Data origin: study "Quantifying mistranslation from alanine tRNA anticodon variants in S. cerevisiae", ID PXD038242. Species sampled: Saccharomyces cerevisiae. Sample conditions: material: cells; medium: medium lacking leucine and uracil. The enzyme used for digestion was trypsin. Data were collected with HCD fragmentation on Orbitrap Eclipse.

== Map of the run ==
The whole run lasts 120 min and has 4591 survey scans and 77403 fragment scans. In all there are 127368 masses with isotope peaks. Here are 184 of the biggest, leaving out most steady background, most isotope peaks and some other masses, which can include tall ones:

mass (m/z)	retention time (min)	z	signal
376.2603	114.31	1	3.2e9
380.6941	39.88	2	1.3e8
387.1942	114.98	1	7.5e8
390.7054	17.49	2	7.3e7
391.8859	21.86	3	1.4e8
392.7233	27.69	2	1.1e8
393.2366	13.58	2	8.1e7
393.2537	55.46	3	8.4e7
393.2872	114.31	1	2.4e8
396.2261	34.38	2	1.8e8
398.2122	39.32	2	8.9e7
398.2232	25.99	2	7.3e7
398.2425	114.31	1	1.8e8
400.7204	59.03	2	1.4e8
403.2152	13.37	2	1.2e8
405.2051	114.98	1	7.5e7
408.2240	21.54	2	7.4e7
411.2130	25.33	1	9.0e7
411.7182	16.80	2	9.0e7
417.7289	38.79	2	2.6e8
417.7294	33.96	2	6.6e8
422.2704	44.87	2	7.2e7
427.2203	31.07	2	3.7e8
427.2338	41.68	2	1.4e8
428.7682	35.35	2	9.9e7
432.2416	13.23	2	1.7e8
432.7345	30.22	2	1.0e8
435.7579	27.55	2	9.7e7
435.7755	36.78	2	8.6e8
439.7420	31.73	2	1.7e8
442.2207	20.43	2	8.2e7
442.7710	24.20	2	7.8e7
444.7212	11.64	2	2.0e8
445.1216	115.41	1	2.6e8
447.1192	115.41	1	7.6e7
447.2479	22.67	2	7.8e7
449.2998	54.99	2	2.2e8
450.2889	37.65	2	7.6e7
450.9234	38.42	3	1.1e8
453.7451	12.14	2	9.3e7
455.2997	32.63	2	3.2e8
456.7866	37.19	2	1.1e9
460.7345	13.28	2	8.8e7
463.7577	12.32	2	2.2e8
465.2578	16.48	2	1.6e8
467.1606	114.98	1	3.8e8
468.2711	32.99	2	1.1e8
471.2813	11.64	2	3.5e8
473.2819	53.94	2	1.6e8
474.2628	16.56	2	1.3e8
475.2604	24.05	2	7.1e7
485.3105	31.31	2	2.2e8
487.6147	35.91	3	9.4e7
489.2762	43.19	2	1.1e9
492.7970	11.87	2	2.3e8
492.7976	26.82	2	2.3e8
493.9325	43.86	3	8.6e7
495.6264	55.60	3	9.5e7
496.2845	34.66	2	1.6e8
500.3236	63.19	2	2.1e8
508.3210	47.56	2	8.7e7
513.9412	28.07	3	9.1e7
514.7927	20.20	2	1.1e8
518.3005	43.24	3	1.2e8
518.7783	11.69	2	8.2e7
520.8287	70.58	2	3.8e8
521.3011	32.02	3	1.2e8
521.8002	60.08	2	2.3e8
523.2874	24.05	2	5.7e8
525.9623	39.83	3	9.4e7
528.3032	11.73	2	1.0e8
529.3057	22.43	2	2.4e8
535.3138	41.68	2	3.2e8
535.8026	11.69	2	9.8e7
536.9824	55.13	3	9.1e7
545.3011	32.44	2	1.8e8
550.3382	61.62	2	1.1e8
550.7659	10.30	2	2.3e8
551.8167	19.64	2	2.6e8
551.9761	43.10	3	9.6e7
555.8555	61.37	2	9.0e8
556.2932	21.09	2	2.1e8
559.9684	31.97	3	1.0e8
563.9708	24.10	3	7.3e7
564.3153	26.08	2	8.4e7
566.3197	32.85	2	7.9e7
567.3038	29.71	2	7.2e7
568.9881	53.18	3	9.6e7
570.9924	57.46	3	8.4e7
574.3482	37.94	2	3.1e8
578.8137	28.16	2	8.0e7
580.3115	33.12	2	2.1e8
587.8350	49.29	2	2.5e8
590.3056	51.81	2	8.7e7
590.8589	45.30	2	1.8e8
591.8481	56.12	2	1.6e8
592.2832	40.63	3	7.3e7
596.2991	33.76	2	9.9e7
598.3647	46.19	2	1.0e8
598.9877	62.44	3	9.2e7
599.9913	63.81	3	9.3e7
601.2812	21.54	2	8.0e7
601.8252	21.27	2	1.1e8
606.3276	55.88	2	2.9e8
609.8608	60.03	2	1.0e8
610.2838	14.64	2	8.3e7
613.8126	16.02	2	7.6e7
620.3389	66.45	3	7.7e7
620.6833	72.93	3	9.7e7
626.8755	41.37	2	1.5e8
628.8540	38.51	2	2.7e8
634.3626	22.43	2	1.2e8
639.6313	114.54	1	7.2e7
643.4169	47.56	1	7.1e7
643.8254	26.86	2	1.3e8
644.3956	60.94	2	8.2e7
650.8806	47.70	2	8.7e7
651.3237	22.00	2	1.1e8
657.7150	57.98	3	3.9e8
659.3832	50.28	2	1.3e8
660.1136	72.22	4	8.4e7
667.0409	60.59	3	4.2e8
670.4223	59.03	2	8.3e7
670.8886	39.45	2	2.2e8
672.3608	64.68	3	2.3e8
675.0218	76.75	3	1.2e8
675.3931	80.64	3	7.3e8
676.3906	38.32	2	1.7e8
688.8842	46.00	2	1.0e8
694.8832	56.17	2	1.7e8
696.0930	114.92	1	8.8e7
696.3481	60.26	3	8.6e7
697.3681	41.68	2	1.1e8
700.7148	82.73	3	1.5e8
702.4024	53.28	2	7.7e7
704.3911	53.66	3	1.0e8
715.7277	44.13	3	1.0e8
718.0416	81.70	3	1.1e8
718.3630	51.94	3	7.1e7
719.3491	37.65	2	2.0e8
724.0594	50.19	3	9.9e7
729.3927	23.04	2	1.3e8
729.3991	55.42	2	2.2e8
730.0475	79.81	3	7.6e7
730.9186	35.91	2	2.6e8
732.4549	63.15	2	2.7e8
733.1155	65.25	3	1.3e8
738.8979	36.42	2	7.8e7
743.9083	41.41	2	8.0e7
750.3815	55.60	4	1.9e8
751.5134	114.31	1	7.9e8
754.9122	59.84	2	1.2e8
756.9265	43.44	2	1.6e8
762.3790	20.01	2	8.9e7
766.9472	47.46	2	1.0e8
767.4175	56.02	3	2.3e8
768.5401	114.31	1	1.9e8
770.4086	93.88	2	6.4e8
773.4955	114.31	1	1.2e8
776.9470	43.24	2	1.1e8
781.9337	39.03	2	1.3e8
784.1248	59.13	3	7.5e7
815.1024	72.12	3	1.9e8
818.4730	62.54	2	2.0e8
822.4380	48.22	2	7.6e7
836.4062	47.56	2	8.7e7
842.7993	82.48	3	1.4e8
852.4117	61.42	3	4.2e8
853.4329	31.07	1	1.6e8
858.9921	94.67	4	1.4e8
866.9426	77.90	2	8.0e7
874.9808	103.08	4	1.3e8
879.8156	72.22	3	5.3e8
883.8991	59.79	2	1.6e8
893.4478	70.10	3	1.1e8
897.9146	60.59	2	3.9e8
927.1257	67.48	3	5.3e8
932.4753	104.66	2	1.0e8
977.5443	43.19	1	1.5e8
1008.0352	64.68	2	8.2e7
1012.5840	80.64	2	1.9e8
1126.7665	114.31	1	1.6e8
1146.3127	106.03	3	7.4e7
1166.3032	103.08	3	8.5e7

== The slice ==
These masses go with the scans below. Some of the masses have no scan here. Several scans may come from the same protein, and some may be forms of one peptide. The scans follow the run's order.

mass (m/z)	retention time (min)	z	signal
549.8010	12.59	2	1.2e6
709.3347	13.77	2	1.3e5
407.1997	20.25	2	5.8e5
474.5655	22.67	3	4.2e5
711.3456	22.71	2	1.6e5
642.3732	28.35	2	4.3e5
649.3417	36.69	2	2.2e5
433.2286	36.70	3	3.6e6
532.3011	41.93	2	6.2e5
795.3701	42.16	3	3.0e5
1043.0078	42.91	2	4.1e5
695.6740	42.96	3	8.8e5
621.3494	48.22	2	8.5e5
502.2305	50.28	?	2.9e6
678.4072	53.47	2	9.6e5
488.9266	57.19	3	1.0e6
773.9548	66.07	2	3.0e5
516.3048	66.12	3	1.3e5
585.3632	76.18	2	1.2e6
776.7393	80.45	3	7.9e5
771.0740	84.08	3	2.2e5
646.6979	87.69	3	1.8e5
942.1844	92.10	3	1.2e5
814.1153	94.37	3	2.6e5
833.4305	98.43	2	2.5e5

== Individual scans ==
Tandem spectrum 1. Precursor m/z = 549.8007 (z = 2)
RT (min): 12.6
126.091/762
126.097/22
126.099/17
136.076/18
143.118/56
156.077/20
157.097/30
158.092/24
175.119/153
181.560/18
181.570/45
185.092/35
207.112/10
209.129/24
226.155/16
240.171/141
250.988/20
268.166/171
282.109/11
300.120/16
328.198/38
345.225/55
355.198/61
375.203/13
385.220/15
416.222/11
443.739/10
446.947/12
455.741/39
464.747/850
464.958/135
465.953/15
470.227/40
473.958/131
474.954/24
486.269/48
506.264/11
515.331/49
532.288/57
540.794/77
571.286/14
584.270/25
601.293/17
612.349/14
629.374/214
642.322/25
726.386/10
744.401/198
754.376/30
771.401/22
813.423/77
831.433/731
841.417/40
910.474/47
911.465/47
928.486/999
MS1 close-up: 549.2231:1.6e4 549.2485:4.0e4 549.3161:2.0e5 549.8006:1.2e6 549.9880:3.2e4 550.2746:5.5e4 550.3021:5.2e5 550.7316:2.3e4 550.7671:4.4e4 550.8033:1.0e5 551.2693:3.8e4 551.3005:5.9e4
Fragment ions:
  175.119 y1+
  345.225 y2+
  515.331 y3+
  629.374 y4+
  744.401 y5+
  831.433 y6+
  416.222 y6++
  928.486 y7+
  464.747 y7++
  268.166 b2+
  355.198 b3+
  470.227 b4+
  584.270 b5+
  754.376 b6+
  158.092 y1-NH3+
  328.198 y2-NH3+
  612.349 y4-NH3+
  726.386 y5-H2O+
  813.423 y6-H2O+
  910.474 y7-H2O+
  911.465 y7-NH3+
  455.741 y7-H2O++
  143.118 a1+
  240.171 a2+
  540.794 p-H2O++
  157.097 internal PS-CO
  185.092 internal PS
  282.109 internal PSD-H2O
  300.120 internal PSD
  126.091 imm(K(ac)-NH3)
Rank 1: K[+42.0106]PSDNK[+42.0106]K[+42.0106]R
Match confidence: highly likely
Lower-ranked matches: nothing close

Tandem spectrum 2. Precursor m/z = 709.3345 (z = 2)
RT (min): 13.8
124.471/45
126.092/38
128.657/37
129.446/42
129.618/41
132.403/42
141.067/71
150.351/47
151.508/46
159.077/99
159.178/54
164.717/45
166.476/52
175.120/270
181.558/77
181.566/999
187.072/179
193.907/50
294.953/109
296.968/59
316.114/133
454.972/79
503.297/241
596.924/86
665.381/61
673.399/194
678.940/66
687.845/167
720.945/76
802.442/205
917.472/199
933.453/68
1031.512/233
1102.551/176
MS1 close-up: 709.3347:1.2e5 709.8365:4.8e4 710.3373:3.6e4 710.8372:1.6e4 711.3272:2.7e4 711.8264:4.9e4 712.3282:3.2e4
Fragment ions:
  175.120 y1+
  503.297 y4+
  673.399 y5+
  802.442 y6+
  917.472 y7+
  1031.512 y8+
  1102.551 y9+
  187.072 b2+
  316.114 b3+
  159.077 a2+
  126.092 imm(K(ac)-NH3)
Rank 1: GEEANDEK[+42.0106]TVQR
Match confidence: almost certain
Lower-ranked matches: nothing close

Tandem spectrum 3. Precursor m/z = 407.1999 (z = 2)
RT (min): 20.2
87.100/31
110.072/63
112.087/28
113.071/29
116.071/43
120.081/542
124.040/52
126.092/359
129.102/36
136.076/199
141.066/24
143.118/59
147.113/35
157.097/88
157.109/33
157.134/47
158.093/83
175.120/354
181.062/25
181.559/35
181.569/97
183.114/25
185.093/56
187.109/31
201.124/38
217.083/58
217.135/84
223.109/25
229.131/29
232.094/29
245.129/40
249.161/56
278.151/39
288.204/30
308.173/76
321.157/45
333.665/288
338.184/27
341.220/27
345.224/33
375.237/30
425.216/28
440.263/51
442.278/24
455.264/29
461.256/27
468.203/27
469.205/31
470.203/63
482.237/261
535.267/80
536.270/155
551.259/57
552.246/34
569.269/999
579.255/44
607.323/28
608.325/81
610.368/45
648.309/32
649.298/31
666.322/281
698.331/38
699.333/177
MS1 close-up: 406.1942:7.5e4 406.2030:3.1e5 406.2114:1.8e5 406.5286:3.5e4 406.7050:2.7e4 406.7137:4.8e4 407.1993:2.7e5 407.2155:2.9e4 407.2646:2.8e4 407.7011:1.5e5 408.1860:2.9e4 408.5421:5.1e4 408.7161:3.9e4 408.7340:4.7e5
Fragment ions:
  175.120 y1+
  338.184 y2+
  425.216 y3+
  482.237 y4+
  569.269 y5+
  666.322 y6+
  333.665 y6++
  245.129 b2+
  157.109 y1-H2O+
  158.093 y1-NH3+
  321.157 y2-NH3+
  551.259 y5-H2O+
  552.246 y5-NH3+
  648.309 y6-H2O+
  649.298 y6-NH3+
  217.135 a2+
  157.097 internal PS-CO
  185.093 internal PS
  232.094 internal SGS
  112.087 imm(R-NH3)
  120.081 imm(F)
  136.076 imm(Y)
Rank 1: FPSGSYR
Match confidence: almost certain
Lower-ranked matches: nothing close

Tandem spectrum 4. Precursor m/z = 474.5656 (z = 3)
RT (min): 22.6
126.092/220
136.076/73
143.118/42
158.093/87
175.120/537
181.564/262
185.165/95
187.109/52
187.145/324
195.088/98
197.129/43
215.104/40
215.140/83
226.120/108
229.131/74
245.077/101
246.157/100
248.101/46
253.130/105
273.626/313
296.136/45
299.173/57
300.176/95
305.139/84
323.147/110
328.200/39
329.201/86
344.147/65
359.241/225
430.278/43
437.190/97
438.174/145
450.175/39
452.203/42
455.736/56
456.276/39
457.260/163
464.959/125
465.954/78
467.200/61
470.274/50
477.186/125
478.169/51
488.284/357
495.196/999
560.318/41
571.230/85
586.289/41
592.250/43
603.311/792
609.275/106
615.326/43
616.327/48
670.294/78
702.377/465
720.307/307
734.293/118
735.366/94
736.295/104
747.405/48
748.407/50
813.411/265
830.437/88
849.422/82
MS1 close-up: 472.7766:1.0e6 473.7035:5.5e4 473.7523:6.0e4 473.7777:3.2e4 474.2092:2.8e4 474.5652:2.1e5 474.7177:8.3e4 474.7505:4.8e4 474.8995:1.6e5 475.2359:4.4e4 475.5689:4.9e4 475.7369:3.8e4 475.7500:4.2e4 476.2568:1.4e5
Fragment ions:
  175.120 y1+
  246.157 y2+
  359.241 y3+
  488.284 y4+
  603.311 y5+
  702.377 y6+
  830.437 y7+
  195.088 b2+
  323.147 b3+
  438.174 b4+
  495.196 b5+
  248.101 b5++
  592.250 b6+
  720.307 b7+
  158.093 y1-NH3+
  229.131 y2-NH3+
  470.274 y4-H2O+
  586.289 y5-NH3+
  813.411 y7-NH3+
  455.736 y8-NH3++
  305.139 b3-H2O+
  477.186 b5-H2O+
  478.169 b5-NH3+
  467.200 a5+
  187.109 internal VD-CO
  215.104 internal VD
  226.120 internal PQ
  245.077 internal DE
  344.147 internal VDE
Rank 1: HGQDGPQVDEIAR
Match confidence: almost certain
Lower-ranked matches: nothing close

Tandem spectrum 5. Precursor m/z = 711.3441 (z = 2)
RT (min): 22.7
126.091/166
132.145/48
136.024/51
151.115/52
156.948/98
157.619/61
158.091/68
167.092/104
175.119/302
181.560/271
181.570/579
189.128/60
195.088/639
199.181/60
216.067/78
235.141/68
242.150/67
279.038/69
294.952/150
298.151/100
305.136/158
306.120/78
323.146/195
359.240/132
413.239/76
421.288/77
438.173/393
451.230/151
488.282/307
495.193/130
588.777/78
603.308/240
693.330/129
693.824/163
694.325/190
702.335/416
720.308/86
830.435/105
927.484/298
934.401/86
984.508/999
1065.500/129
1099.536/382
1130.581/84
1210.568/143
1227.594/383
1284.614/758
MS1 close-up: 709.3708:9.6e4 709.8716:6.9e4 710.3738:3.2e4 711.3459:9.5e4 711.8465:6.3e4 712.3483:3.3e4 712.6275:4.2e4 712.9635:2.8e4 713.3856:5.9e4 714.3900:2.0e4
The same neutral mass as scan 4, at another charge and at about the same time. Shared peaks include that scan's b4+, b5+, b7+, y1+, y3+, y4+, y5+ and y7+.
Fragment ions:
  175.119 y1+
  359.240 y3+
  488.282 y4+
  603.308 y5+
  830.435 y7+
  927.484 y8+
  984.508 y9+
  1099.536 y10+
  1227.594 y11+
  1284.614 y12+
  195.088 b2+
  323.146 b3+
  438.173 b4+
  495.193 b5+
  720.308 b7+
  934.401 b9+
  158.091 y1-NH3+
  1210.568 y11-NH3+
  305.136 b3-H2O+
  306.120 b3-NH3+
  167.092 a2+
  702.335 p-H2O++
Rank 1: HGQDGPQVDEIAR
Match confidence: almost certain
Lower-ranked matches: nothing close

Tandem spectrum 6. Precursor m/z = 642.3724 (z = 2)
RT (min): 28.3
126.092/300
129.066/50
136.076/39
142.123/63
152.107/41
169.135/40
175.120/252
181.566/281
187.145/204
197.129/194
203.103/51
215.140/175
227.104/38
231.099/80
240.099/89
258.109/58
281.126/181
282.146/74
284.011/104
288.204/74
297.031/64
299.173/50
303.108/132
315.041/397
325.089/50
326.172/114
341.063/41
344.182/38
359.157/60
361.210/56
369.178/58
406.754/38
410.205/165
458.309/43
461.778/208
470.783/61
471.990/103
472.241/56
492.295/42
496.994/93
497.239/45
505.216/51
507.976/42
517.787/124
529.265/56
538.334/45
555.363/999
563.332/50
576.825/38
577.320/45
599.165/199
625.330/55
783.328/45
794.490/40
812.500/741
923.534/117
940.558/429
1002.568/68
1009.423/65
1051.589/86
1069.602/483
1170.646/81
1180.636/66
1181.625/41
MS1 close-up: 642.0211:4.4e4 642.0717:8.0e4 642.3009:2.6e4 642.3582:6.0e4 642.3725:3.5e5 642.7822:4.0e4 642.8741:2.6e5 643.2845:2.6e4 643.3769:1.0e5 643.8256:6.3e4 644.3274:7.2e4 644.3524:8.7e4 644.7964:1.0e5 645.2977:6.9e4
Fragment ions:
  175.120 y1+
  288.204 y2+
  458.309 y3+
  555.363 y4+
  812.500 y6+
  406.754 y6++
  940.558 y7+
  470.783 y7++
  1069.602 y8+
  1170.646 y9+
  215.140 b2+
  344.182 b3+
  472.241 b4+
  538.334 y4-NH3+
  794.490 y6-H2O+
  923.534 y7-NH3+
  461.778 y7-H2O++
  1051.589 y8-H2O+
  576.825 y9-H2O++
  577.320 y9-NH3++
  197.129 b2-H2O+
  326.172 b3-H2O+
  187.145 a2+
  203.103 internal TE-CO
  231.099 internal TE
  240.099 internal EQ-H2O
  258.109 internal EQ
  299.173 internal QK[+42.0106]
  359.157 internal TEQ
  529.265 internal TEQK[+42.0106]
  126.092 imm(K(ac)-NH3)
Rank 1: LTEQK[+42.0106]SPK[+42.0106]IR
Match confidence: highly likely
Lower-ranked matches: nothing close

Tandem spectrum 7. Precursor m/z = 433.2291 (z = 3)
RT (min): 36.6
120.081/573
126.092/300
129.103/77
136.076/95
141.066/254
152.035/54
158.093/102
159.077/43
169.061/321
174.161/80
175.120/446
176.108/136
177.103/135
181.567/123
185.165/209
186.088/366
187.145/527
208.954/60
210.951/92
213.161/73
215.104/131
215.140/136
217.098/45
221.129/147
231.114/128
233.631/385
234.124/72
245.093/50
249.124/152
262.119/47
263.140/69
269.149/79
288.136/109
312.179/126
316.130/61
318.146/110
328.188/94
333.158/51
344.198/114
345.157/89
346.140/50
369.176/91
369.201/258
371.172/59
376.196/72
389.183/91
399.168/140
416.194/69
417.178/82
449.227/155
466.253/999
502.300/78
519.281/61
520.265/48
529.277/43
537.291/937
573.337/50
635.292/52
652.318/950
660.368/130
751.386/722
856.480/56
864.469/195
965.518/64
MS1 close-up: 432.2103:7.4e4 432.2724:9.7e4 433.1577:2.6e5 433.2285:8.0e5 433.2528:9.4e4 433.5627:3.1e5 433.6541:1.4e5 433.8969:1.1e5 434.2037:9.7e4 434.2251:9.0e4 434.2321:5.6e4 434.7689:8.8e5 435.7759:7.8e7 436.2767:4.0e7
Fragment ions:
  175.120 y1+
  312.179 y2+
  369.201 y3+
  466.253 y4+
  233.631 y4++
  537.291 y5+
  269.149 y5++
  652.318 y6+
  751.386 y7+
  376.196 y7++
  864.469 y8+
  965.518 y9+
  186.088 b2+
  333.158 b3+
  449.227 y4-NH3+
  520.265 y5-NH3+
  635.292 y6-NH3+
  318.146 y6-NH3++
  169.061 b2-NH3+
  316.130 b3-NH3+
  416.194 b4-H2O+
  417.178 b4-NH3+
  529.277 b5-H2O+
  158.093 a2+
  185.165 internal IV-CO
  187.145 internal TI-CO
  213.161 internal IV
  215.104 internal VD
  215.140 internal TI
  221.129 internal FT-CO
  231.114 internal FT-H2O
  234.124 internal NF-CO
  249.124 internal FT
  262.119 internal NF
  328.188 internal IVD
  120.081 imm(F)
Rank 1: ANFTIVDAPGHR
Match confidence: almost certain
Lower-ranked matches: nothing close

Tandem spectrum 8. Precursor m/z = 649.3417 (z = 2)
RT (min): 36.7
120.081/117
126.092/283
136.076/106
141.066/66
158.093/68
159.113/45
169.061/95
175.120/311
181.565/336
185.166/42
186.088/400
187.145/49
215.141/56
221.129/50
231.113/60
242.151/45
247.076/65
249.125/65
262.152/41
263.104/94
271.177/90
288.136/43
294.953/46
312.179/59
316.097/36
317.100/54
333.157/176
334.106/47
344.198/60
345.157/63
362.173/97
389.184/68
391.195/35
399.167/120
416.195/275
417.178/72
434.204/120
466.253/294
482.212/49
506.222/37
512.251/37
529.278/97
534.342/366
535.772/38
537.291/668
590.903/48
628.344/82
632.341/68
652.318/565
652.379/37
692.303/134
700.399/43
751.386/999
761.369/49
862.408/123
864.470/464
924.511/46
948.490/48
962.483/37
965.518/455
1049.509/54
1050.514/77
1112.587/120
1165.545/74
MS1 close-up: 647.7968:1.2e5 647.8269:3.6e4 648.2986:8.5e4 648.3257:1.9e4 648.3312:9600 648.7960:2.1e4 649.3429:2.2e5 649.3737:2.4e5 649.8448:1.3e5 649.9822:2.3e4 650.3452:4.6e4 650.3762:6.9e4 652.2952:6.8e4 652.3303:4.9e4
Same neutral mass as scan 7, in a different charge state and at about the same time. The peaks in common include that scan's y1+, y2+, y4+, y5+, y6+, y7+, y8+ and y9+.
Fragment ions:
  175.120 y1+
  312.179 y2+
  466.253 y4+
  537.291 y5+
  652.318 y6+
  751.386 y7+
  864.470 y8+
  965.518 y9+
  1112.587 y10+
  186.088 b2+
  333.157 b3+
  434.204 b4+
  948.490 y9-NH3+
  169.061 b2-NH3+
  416.195 b4-H2O+
  417.178 b4-NH3+
  529.278 b5-H2O+
  628.344 b6-H2O+
  158.093 a2+
  187.145 internal TI-CO
  215.141 internal TI
  221.129 internal FT-CO
  231.113 internal FT-H2O
  249.125 internal FT
  120.081 imm(F)
Rank 1: ANFTIVDAPGHR
Match confidence: almost certain
Lower-ranked matches: nothing close

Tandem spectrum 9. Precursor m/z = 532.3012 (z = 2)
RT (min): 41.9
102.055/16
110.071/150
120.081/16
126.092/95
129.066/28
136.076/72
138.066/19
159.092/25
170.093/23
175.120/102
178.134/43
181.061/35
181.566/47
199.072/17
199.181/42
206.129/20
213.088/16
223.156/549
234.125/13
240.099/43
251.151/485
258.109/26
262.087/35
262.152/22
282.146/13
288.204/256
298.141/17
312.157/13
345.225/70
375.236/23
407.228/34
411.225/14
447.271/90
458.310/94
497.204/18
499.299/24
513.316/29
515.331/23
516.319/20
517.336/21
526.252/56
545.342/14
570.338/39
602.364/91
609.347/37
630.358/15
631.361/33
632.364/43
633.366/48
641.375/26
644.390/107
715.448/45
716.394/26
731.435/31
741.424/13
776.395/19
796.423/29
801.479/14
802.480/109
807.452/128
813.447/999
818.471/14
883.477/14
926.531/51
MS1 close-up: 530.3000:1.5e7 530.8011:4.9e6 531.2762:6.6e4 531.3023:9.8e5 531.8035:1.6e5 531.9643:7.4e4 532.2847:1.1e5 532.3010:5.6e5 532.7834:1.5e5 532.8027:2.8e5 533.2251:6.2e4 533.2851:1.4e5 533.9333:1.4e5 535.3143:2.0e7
Fragment ions:
  175.120 y1+
  288.204 y2+
  516.319 y4+
  716.394 y6+
  813.447 y7+
  407.228 y7++
  926.531 y8+
  251.151 b2+
  776.395 b7+
  796.423 y7-NH3+
  223.156 a2+
  298.141 internal PAE
  411.225 internal LPAE
  526.252 internal PAELD
  102.055 imm(E)
  110.071 imm(H)
Rank 1: HLPAELDLR
Match confidence: almost certain
Lower-ranked matches: nothing close

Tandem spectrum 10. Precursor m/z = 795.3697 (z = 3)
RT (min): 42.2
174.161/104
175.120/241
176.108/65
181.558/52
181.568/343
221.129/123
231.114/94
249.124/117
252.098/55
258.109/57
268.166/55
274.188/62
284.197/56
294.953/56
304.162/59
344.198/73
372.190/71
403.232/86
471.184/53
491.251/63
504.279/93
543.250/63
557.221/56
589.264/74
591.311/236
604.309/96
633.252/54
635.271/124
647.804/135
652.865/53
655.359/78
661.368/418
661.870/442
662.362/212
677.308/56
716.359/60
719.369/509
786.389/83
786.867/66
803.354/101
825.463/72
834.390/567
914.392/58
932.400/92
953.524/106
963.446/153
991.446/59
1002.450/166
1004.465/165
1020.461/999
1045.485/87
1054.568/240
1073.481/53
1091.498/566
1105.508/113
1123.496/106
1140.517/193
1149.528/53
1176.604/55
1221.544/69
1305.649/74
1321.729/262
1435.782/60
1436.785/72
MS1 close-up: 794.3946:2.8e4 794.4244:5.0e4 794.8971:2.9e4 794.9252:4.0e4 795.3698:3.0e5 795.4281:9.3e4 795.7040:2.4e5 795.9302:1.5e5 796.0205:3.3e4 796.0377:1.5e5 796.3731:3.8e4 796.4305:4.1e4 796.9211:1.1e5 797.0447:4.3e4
Fragment ions:
  175.120 y1+
  304.162 y2+
  403.232 y3+
  504.279 y4+
  591.311 y5+
  719.369 y7+
  834.390 y8+
  963.446 y9+
  1020.461 y10+
  1091.498 y11+
  249.124 b2+
  491.251 b4+
  1123.496 b10+
  991.446 b19++
  1002.450 y10-H2O+
  1073.481 y11-H2O+
  231.114 b2-H2O+
  344.198 b3-H2O+
  932.400 b18-NH3++
  221.129 a2+
  258.109 internal AGE
  372.190 internal SNK[+42.0106]
Rank 1: FTLETNSESNK[+42.0106]AGEDGASTVER
Match confidence: almost certain
Lower-ranked matches: nothing close

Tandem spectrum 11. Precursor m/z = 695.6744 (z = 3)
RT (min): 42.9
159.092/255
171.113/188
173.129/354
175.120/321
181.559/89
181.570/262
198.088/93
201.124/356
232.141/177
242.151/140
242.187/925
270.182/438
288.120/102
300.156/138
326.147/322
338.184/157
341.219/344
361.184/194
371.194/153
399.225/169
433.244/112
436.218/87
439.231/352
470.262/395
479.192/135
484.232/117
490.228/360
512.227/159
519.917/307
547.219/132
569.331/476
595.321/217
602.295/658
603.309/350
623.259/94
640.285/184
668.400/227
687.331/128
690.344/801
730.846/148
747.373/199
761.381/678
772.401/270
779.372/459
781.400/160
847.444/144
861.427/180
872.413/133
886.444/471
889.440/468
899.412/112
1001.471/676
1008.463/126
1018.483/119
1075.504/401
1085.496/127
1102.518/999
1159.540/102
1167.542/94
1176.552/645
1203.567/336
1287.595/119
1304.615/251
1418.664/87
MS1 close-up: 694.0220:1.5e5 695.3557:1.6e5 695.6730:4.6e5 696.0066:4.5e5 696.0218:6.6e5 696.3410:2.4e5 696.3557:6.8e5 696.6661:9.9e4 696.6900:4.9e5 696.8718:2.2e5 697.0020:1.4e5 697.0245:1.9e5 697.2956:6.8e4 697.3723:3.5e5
Fragment ions:
  175.120 y1+
  232.141 y2+
  361.184 y3+
  490.228 y4+
  603.309 y5+
  690.344 y6+
  761.381 y7+
  889.440 y8+
  1018.483 y9+
  1075.504 y10+
  1176.552 y11+
  1304.615 y12+
  270.182 b2+
  595.321 b5+
  781.400 b6+
  872.413 y8-NH3+
  436.218 y8-H2O++
  1287.595 y12-NH3+
  899.412 y16-H2O++
  242.187 a2+
  173.129 internal SL-CO
  201.124 internal SL
  288.120 internal TGE
  326.147 internal PNN
  512.227 internal PNNW
  640.285 internal PNNWQ
  159.092 imm(W)
Rank 1: K[+42.0106]VPNNWQTGEQASLEEGR
Match confidence: highly likely
Lower-ranked matches: [+42.0106]-KVPNNWQTGEQASLEEGR - less likely

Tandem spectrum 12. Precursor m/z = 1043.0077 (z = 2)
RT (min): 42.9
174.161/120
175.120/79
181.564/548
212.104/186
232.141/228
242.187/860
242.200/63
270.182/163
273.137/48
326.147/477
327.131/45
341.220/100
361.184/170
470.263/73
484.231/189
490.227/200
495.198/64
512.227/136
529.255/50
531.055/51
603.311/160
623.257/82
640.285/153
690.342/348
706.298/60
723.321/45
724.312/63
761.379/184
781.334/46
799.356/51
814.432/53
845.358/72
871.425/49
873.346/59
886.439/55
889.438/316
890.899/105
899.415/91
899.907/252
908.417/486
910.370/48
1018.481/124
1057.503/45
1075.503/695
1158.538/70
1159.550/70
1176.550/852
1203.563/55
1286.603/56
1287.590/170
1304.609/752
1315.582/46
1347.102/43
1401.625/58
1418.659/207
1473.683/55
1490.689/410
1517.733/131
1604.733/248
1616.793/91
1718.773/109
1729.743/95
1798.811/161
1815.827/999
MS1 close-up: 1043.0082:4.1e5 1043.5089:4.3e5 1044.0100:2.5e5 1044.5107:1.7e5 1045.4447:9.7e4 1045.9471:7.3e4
The same neutral mass as scan 11, at another charge and at about the same time. The peaks in common include scan 11's y5+, y6+, y7+, y8+, y9+, y10+, y11+ and y12+.
Fragment ions:
  175.120 y1+
  232.141 y2+
  361.184 y3+
  490.227 y4+
  603.311 y5+
  690.342 y6+
  761.379 y7+
  889.438 y8+
  1018.481 y9+
  1075.503 y10+
  1176.550 y11+
  1304.609 y12+
  1490.689 y13+
  1604.733 y14+
  1718.773 y15+
  1815.827 y16+
  908.417 y16++
  270.182 b2+
  871.425 y8-H2O+
  529.255 y10-H2O++
  1158.538 y11-H2O+
  1286.603 y12-H2O+
  1287.590 y12-NH3+
  1798.811 y16-NH3+
  899.415 y16-H2O++
  899.907 y16-NH3++
  242.187 a2+
  212.104 internal PN
  326.147 internal PNN
  512.227 internal PNNW
  640.285 internal PNNWQ
  1159.550 y11-H2O+ 13C
Rank 1: K[+42.0106]VPNNWQTGEQASLEEGR
Match confidence: highly likely
Lower-ranked matches: nothing close

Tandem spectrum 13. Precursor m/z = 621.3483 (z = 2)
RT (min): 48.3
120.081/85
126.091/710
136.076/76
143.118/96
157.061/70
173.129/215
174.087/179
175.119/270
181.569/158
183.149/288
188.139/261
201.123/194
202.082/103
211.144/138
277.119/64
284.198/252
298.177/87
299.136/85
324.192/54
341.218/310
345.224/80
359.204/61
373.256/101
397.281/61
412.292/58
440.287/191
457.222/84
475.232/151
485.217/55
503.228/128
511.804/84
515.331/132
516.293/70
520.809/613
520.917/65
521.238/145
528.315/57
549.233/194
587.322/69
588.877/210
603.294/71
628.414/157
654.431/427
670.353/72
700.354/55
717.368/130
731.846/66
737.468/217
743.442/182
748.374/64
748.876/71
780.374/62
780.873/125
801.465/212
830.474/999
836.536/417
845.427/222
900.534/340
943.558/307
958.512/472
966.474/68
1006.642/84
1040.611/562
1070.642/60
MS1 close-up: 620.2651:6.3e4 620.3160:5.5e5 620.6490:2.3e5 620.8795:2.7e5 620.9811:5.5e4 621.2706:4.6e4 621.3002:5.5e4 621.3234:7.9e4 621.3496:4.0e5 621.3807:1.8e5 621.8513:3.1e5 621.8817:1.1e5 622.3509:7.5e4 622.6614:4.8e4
Fragment ions:
  175.119 y1+
  345.224 y2+
  515.331 y3+
  628.414 y4+
  743.442 y5+
  830.474 y6+
  943.558 y7+
  1040.611 y8+
  520.809 y8++
  202.082 b2+
  299.136 b3+
  511.804 y8-H2O++
  174.087 a2+
  298.177 internal SPL
  126.091 imm(K(ac)-NH3)
  143.118 imm(K(ac))
Rank 1: NSPLSDLK[+42.0106]K[+42.0106]R
Match confidence: highly likely
Lower-ranked matches: nothing close

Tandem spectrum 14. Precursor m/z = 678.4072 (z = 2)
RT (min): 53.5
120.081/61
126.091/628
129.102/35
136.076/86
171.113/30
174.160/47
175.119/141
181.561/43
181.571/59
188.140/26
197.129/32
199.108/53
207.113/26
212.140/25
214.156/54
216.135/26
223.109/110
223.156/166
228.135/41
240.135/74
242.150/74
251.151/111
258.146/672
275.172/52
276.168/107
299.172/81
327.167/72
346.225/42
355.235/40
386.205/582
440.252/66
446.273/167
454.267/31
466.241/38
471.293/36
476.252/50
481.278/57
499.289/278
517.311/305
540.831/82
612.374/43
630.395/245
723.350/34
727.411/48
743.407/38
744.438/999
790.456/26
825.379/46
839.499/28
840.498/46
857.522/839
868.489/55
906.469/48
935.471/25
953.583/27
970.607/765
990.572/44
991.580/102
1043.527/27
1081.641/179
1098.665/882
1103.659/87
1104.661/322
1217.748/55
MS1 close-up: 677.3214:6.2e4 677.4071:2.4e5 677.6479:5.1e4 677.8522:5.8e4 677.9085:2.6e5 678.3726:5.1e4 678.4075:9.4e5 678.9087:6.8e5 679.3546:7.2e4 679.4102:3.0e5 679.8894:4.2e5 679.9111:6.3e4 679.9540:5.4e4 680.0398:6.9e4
Fragment ions:
  175.119 y1+
  276.168 y2+
  446.273 y3+
  517.311 y4+
  630.395 y5+
  744.438 y6+
  857.522 y7+
  970.607 y8+
  1098.665 y9+
  258.146 b2+
  386.205 b3+
  499.289 b4+
  612.374 b5+
  839.499 b7+
  540.831 b9++
  727.411 y6-NH3+
  840.498 y7-NH3+
  953.583 y8-NH3+
  1081.641 y9-NH3+
  240.135 b2-H2O+
  481.278 b4-H2O+
  471.293 a4+
  214.156 internal QL-CO
  228.135 internal IN
  242.150 internal QL
  299.172 internal K[+42.0106]Q
  355.235 internal QLI
  126.091 imm(K(ac)-NH3)
Rank 1: SK[+42.0106]QLINLAK[+42.0106]TR
Match confidence: highly likely
Lower-ranked matches: nothing close

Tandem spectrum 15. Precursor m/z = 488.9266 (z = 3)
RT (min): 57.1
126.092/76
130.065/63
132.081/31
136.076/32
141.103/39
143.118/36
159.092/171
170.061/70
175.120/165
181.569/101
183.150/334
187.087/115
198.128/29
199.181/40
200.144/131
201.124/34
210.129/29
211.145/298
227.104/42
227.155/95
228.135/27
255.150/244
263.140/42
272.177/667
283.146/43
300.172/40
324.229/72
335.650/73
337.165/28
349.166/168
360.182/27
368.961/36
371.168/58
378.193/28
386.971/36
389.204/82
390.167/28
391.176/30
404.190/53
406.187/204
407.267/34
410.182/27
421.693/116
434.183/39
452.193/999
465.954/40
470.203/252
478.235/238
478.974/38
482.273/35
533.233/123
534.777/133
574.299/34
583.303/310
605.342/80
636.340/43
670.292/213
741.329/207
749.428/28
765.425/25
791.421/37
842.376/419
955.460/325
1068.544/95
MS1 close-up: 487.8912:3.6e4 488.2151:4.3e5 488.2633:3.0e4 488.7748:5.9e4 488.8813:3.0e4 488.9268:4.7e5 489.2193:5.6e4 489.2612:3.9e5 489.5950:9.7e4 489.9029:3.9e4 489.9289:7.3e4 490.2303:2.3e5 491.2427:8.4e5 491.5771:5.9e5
Fragment ions:
  175.120 y1+
  404.190 y3+
  533.233 y4+
  670.292 y5+
  335.650 y5++
  741.329 y6+
  371.168 y6++
  842.376 y7+
  421.693 y7++
  955.460 y8+
  478.235 y8++
  1068.544 y9+
  534.777 y9++
  583.303 y10++
  389.204 y10+++
  300.172 b2+
  574.299 y10-H2O++
  272.177 a2+
  183.150 internal IP-CO
  211.145 internal IP
  324.229 internal IPL
  452.193 internal AHEN
  159.092 imm(W)
Rank 1: WIPLLTAHENDR
Match confidence: almost certain
Lower-ranked matches: nothing close

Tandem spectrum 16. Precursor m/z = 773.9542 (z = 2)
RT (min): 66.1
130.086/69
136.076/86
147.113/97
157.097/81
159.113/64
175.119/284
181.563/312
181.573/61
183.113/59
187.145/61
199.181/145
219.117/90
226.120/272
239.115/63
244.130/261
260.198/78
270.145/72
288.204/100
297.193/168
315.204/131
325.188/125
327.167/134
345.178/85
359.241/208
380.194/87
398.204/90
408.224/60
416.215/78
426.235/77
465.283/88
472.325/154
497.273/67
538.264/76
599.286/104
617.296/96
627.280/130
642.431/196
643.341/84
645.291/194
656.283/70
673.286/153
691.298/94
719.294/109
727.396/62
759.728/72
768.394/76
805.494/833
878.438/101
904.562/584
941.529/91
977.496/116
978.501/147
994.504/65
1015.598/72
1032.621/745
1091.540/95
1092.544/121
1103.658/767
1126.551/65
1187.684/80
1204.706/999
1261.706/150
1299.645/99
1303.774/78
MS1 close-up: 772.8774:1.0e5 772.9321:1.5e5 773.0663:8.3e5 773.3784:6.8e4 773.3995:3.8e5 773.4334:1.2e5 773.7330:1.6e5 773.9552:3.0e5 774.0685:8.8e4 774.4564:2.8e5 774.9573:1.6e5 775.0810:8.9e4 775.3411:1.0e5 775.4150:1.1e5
Fragment ions:
  175.119 y1+
  288.204 y2+
  359.241 y3+
  472.325 y4+
  642.431 y5+
  805.494 y6+
  904.562 y7+
  1032.621 y8+
  1103.658 y9+
  1204.706 y10+
  1303.774 y11+
  157.097 b2+
  244.130 b3+
  643.341 b7+
  1015.598 y8-NH3+
  1187.684 y10-NH3+
  226.120 b3-H2O+
  325.188 b4-H2O+
  426.235 b5-H2O+
  497.273 b6-H2O+
  345.178 internal GSVT
  136.076 imm(Y)
Rank 1: VGSVTAQVYK[+42.0106]IALR
Match confidence: almost certain
Lower-ranked matches: nothing close

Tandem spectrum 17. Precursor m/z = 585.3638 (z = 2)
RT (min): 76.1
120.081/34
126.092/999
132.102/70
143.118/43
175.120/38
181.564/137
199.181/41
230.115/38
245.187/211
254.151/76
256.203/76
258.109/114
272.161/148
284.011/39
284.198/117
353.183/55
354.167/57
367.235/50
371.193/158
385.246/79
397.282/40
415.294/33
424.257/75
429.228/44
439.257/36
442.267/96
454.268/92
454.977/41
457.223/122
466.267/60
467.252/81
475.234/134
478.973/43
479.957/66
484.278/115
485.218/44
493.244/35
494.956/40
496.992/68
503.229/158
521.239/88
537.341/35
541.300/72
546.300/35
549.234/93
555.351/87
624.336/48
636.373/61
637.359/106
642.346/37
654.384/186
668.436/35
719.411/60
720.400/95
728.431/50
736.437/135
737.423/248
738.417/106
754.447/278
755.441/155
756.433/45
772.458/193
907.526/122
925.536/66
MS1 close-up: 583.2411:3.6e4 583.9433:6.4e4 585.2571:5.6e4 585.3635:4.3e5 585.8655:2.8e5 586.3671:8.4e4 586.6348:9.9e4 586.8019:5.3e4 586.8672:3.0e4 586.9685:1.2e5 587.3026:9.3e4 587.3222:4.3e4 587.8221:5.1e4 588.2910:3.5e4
Fragment ions:
  132.102 y1+
  245.187 y2+
  415.294 y3+
  258.109 b2+
  371.193 b3+
  484.278 b4+
  654.384 b5+
  925.536 b7+
  397.282 y3-H2O+
  668.436 y5-H2O+
  353.183 b3-H2O+
  354.167 b3-NH3+
  466.267 b4-H2O+
  467.252 b4-NH3+
  636.373 b5-H2O+
  637.359 b5-NH3+
  737.423 b6-H2O+
  907.526 b7-H2O+
  454.268 b7-H2O++
  230.115 a2+
  367.235 internal IK[+42.0106]T-H2O
  385.246 internal IK[+42.0106]T
  424.257 internal K[+42.0106]TK[+42.0106]-H2O
  442.267 internal K[+42.0106]TK[+42.0106]
  555.351 internal IK[+42.0106]TK[+42.0106]
  126.092 imm(K(ac)-NH3)
  143.118 imm(K(ac))
Rank 1: QEIIK[+42.0106]TK[+42.0106]LL
Match confidence: highly likely
Lower-ranked matches: nothing close

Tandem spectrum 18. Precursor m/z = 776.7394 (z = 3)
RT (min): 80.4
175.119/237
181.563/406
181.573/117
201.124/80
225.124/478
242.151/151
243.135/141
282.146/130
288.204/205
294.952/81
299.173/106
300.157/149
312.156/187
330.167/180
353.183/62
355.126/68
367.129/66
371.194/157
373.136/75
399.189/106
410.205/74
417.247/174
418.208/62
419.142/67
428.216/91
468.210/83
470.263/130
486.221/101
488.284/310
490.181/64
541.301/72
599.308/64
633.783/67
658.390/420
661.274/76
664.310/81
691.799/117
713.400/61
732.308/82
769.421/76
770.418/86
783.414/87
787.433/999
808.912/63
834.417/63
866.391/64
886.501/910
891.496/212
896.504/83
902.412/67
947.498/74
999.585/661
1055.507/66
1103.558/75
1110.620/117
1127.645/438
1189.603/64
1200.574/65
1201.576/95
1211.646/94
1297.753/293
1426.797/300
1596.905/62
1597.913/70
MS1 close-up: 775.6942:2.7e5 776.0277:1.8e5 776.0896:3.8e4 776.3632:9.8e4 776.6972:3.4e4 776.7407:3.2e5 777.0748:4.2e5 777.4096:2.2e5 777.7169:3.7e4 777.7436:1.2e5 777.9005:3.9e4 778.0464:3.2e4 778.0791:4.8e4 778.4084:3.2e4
Fragment ions:
  175.119 y1+
  418.208 y3+
  664.310 y5+
  834.417 y6+
  947.498 y7+
  1189.603 y9+
  373.136 b3+
  486.221 b4+
  599.308 b5+
  770.418 y6-CH4SO+
  355.126 b3-H2O+
  468.210 b4-H2O+
Rank 1: ENELLLPSELNQLK[+42.0106]M[+15.9949]VNER picked at isotope +1
Match confidence: highly likely
Lower-ranked matches: nothing close

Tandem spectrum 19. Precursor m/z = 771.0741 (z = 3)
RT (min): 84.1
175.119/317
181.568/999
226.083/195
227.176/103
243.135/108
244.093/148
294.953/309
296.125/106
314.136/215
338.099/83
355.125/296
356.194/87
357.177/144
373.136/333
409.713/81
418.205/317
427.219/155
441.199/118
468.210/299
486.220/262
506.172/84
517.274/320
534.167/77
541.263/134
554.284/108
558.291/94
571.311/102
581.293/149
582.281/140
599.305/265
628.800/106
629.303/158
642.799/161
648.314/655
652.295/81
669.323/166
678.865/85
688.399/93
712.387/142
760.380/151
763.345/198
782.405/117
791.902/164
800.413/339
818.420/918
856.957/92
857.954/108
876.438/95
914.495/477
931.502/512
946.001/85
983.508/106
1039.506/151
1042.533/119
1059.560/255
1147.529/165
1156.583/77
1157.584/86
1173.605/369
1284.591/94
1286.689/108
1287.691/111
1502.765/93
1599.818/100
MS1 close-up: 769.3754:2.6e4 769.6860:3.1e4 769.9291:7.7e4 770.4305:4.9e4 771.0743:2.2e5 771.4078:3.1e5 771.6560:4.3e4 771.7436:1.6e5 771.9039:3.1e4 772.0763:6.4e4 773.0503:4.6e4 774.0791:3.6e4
Fragment ions:
  175.119 y1+
  418.205 y3+
  517.274 y4+
  648.314 y5+
  818.420 y6+
  409.713 y6++
  931.502 y7+
  1059.560 y8+
  1173.605 y9+
  1286.689 y10+
  1502.765 y12+
  1599.818 y13+
  800.413 y13++
  856.957 y14++
  244.093 b2+
  373.136 b3+
  486.220 b4+
  599.305 b5+
  712.387 b6+
  1042.533 y8-NH3+
  1156.583 y9-NH3+
  791.902 y13-NH3++
  226.083 b2-H2O+
  355.125 b3-H2O+
  468.210 b4-H2O+
  581.293 b5-H2O+
  582.281 b5-NH3+
  571.311 a5+
  227.176 internal LL
  243.135 internal EL
  296.125 internal PSE-H2O
  314.136 internal PSE
  356.194 internal LNQ
  357.177 internal NEL
  427.219 internal LPSE
  541.263 internal PSELN
  669.323 internal PSELNQ
  1157.584 y9-NH3+ 13C
  1287.691 y10+ 13C
Rank 1: ENELLLPSELNQLK[+42.0106]MVNER
Match confidence: almost certain
Lower-ranked matches: nothing close

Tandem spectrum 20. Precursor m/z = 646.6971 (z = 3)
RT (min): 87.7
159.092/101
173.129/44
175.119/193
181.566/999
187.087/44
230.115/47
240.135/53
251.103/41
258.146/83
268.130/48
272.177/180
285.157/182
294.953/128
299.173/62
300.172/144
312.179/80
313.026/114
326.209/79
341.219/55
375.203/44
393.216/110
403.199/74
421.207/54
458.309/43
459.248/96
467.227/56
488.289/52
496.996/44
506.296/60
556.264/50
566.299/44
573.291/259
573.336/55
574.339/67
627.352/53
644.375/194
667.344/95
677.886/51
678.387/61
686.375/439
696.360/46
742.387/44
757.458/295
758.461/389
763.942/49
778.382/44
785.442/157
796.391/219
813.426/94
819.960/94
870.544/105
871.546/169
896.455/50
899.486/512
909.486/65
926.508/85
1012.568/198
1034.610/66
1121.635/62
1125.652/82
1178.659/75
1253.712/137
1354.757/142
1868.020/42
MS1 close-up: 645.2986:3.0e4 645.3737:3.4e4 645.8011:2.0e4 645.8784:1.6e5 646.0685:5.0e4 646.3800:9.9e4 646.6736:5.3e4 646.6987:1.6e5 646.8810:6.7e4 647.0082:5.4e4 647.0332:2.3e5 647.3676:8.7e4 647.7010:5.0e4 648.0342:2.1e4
Fragment ions:
  175.119 y1+
  312.179 y2+
  459.248 y3+
  573.291 y4+
  686.375 y5+
  785.442 y6+
  899.486 y7+
  1012.568 y8+
  1125.652 y9+
  1253.712 y11+
  627.352 y11++
  1354.757 y12+
  677.886 y12++
  819.960 y14++
  300.172 b2+
  742.387 b6+
  813.426 b7+
  926.508 b8+
  556.264 y4-NH3+
  796.391 b7-NH3+
  909.486 b8-NH3+
  272.177 a2+
  230.115 internal TGA
  285.157 internal NK[+42.0106]
  341.219 internal LLN
  375.203 internal LNF
  159.092 imm(W)
  678.387 y12++ 13C
Rank 1: LWNK[+42.0106]TGALLNVLNFHR
Match confidence: almost certain
Lower-ranked matches: nothing close

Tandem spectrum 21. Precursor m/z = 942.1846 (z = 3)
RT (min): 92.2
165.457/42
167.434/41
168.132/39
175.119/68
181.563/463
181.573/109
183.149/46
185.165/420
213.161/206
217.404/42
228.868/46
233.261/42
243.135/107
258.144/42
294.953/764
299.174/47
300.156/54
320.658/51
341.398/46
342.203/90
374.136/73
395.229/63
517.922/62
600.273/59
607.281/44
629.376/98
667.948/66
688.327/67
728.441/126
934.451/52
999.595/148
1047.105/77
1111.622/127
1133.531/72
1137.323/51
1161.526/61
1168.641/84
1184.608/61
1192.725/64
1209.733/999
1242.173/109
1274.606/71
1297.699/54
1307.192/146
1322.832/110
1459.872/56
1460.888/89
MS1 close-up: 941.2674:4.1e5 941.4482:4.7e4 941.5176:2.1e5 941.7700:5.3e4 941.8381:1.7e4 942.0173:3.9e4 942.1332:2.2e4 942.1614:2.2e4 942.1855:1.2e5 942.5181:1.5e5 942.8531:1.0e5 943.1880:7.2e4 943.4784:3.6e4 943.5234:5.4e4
Fragment ions:
  175.119 y1+
  629.376 y5+
  728.441 y6+
  999.595 y9+
  1209.733 y11+
  1322.832 y12+
  1459.872 y13+
  1168.641 y19++
  1242.173 y20++
  213.161 b2+
  342.203 b3+
  1297.699 y21-H2O++
  185.165 a2+
  243.135 internal LE
  300.156 internal EK[+42.0106]
  1460.888 y13+ 13C
Rank 1: VLEFDEK[+42.0106]YK[+42.0106]EHIPLGTLVNLVQR
Match confidence: less likely
Lower-ranked matches: nothing close

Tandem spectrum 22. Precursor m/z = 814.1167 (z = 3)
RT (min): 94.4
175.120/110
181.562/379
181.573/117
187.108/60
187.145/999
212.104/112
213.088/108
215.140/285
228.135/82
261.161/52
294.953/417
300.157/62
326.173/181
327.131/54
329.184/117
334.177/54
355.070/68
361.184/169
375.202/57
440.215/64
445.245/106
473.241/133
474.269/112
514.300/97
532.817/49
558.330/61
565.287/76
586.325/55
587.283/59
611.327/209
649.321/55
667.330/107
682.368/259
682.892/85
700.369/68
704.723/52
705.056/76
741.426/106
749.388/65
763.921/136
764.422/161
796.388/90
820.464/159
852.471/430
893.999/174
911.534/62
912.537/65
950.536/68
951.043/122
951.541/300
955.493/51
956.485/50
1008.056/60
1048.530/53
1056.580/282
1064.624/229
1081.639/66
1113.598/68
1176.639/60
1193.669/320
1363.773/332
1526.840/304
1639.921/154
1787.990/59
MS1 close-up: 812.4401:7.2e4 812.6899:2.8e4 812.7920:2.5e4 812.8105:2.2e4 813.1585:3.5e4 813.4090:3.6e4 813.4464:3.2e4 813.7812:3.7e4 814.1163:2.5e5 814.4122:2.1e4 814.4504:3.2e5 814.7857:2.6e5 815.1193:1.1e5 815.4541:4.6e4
Fragment ions:
  175.120 y1+
  361.184 y3+
  474.269 y4+
  611.327 y5+
  682.368 y6+
  852.471 y7+
  951.541 y8+
  1064.624 y9+
  532.817 y9++
  1193.669 y10+
  1363.773 y11+
  1526.840 y12+
  763.921 y12++
  1639.921 y13+
  820.464 y13++
  893.999 y14++
  950.536 y15++
  1008.056 y16++
  1056.580 y17++
  704.723 y17+++
  1113.598 y18++
  215.140 b2+
  329.184 b3+
  1176.639 y10-NH3+
  187.145 a2+
  212.104 internal NP
  213.088 internal PD
  228.135 internal LN
  261.161 internal LF
  300.157 internal K[+42.0106]E
  326.173 internal PDL
  327.131 internal NPD
  334.177 internal YK[+42.0106]
  440.215 internal LNPD
  473.241 internal PDLF
  586.325 internal PDLFL
  749.388 internal PDLFLY
  705.056 y17+++ 13C
  764.422 y12++ 13C
  951.043 y15++ 13C
Rank 1: TLNPDLFLYK[+42.0106]ELVK[+42.0106]AHLGER
Match confidence: highly likely
Lower-ranked matches: nothing close

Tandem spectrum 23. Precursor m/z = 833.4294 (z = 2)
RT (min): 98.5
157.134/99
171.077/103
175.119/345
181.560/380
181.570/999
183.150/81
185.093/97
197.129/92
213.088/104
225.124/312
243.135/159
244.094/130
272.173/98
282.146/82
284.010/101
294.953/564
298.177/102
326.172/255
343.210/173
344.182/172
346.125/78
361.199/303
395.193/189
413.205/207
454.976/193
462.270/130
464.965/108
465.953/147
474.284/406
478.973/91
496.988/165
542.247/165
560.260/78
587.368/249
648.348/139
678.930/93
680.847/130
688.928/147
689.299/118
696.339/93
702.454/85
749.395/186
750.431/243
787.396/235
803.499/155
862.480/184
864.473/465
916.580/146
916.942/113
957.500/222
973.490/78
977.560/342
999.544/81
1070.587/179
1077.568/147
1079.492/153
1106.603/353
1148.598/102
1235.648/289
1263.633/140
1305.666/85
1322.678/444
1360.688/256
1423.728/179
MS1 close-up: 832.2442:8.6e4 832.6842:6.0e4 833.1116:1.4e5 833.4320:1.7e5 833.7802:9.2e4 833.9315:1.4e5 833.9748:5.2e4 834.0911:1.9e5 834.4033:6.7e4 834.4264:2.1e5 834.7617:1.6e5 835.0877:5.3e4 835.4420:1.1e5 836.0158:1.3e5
Fragment ions:
  175.119 y1+
  361.199 y2+
  474.284 y3+
  587.368 y4+
  750.431 y5+
  864.473 y6+
  977.560 y7+
  1106.603 y8+
  1235.648 y9+
  1322.678 y10+
  1423.728 y11+
  243.135 b2+
  344.182 b3+
  560.260 b5+
  689.299 b6+
  1079.492 b9+
  1305.666 b11+
  225.124 b2-H2O+
  326.172 b3-H2O+
  413.205 b4-H2O+
  542.247 b5-H2O+
  346.125 internal SEE
Rank 1: [+42.0106]-SITSEELNYLIWR
Match confidence: almost certain
Lower-ranked matches: nothing close

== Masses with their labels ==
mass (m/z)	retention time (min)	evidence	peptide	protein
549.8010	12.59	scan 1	K[+42.0106]PSDNK[+42.0106]K[+42.0106]R	RPC82
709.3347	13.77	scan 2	GEEANDEK[+42.0106]TVQR	HBS1
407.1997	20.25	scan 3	FPSGSYR	EMP47
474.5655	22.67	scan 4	HGQDGPQVDEIAR	EMP47
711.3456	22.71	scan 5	HGQDGPQVDEIAR	EMP47
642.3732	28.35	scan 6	LTEQK[+42.0106]SPK[+42.0106]IR	RPC82
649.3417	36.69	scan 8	ANFTIVDAPGHR	HBS1
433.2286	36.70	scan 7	ANFTIVDAPGHR	HBS1
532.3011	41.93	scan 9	HLPAELDLR	RPC82
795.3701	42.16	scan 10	FTLETNSESNK[+42.0106]AGEDGASTVER	SIF2
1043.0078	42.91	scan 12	K[+42.0106]VPNNWQTGEQASLEEGR	EMP47
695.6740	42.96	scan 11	K[+42.0106]VPNNWQTGEQASLEEGR (site uncertain)	EMP47
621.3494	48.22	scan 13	NSPLSDLK[+42.0106]K[+42.0106]R	RPC82
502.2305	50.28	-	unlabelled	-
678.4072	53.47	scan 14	SK[+42.0106]QLINLAK[+42.0106]TR	RPC82
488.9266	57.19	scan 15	WIPLLTAHENDR	HBS1
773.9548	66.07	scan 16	VGSVTAQVYK[+42.0106]IALR	RPC82
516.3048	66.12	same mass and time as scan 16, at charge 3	VGSVTAQVYK[+42.0106]IALR	RPC82
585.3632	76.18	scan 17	QEIIK[+42.0106]TK[+42.0106]LL	EMP47
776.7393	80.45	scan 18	ENELLLPSELNQLK[+42.0106]M[+15.9949]VNER picked at isotope +1	RPC82
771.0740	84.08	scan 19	ENELLLPSELNQLK[+42.0106]MVNER	RPC82
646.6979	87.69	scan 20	LWNK[+42.0106]TGALLNVLNFHR	SIF2
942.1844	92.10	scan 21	VLEFDEK[+42.0106]YK[+42.0106]EHIPLGTLVNLVQR (only a guess)	SIF2, if the peptide is right
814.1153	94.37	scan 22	TLNPDLFLYK[+42.0106]ELVK[+42.0106]AHLGER	RPC82
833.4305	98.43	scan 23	[+42.0106]-SITSEELNYLIWR	SIF2

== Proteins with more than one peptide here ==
- Scans 1, 6, 9, 13, 14, 16, 18, 19 and 22: 8 peptides of DNA-directed RNA polymerase III subunit RPC3 (RPC82, P32349). These scans cover residues 41-60, 229-238, 293-327, 369-377, 384-391 and 615-633 of its 654 residues.
- Scans 2, 7, 8 and 15: 3 peptides of Elongation factor 1 alpha-like protein (HBS1, P32769). These scans cover residues 130-141, 245-256 and 577-588 of its 611 residues.
- Scans 3, 4, 5, 11, 12 and 17: 4 peptides of Protein EMP47 (EMP47, P43555). These scans cover residues 54-71, 221-227, 400-412 and 437-445 of its 445 residues.
- Scans 10, 20 and 23: 3 peptides of SIR4-interacting protein SIF2 (SIF2, P38262). These scans cover residues 2-14, 107-128 and 246-261 of its 535 residues. Scan 21 may belong here too.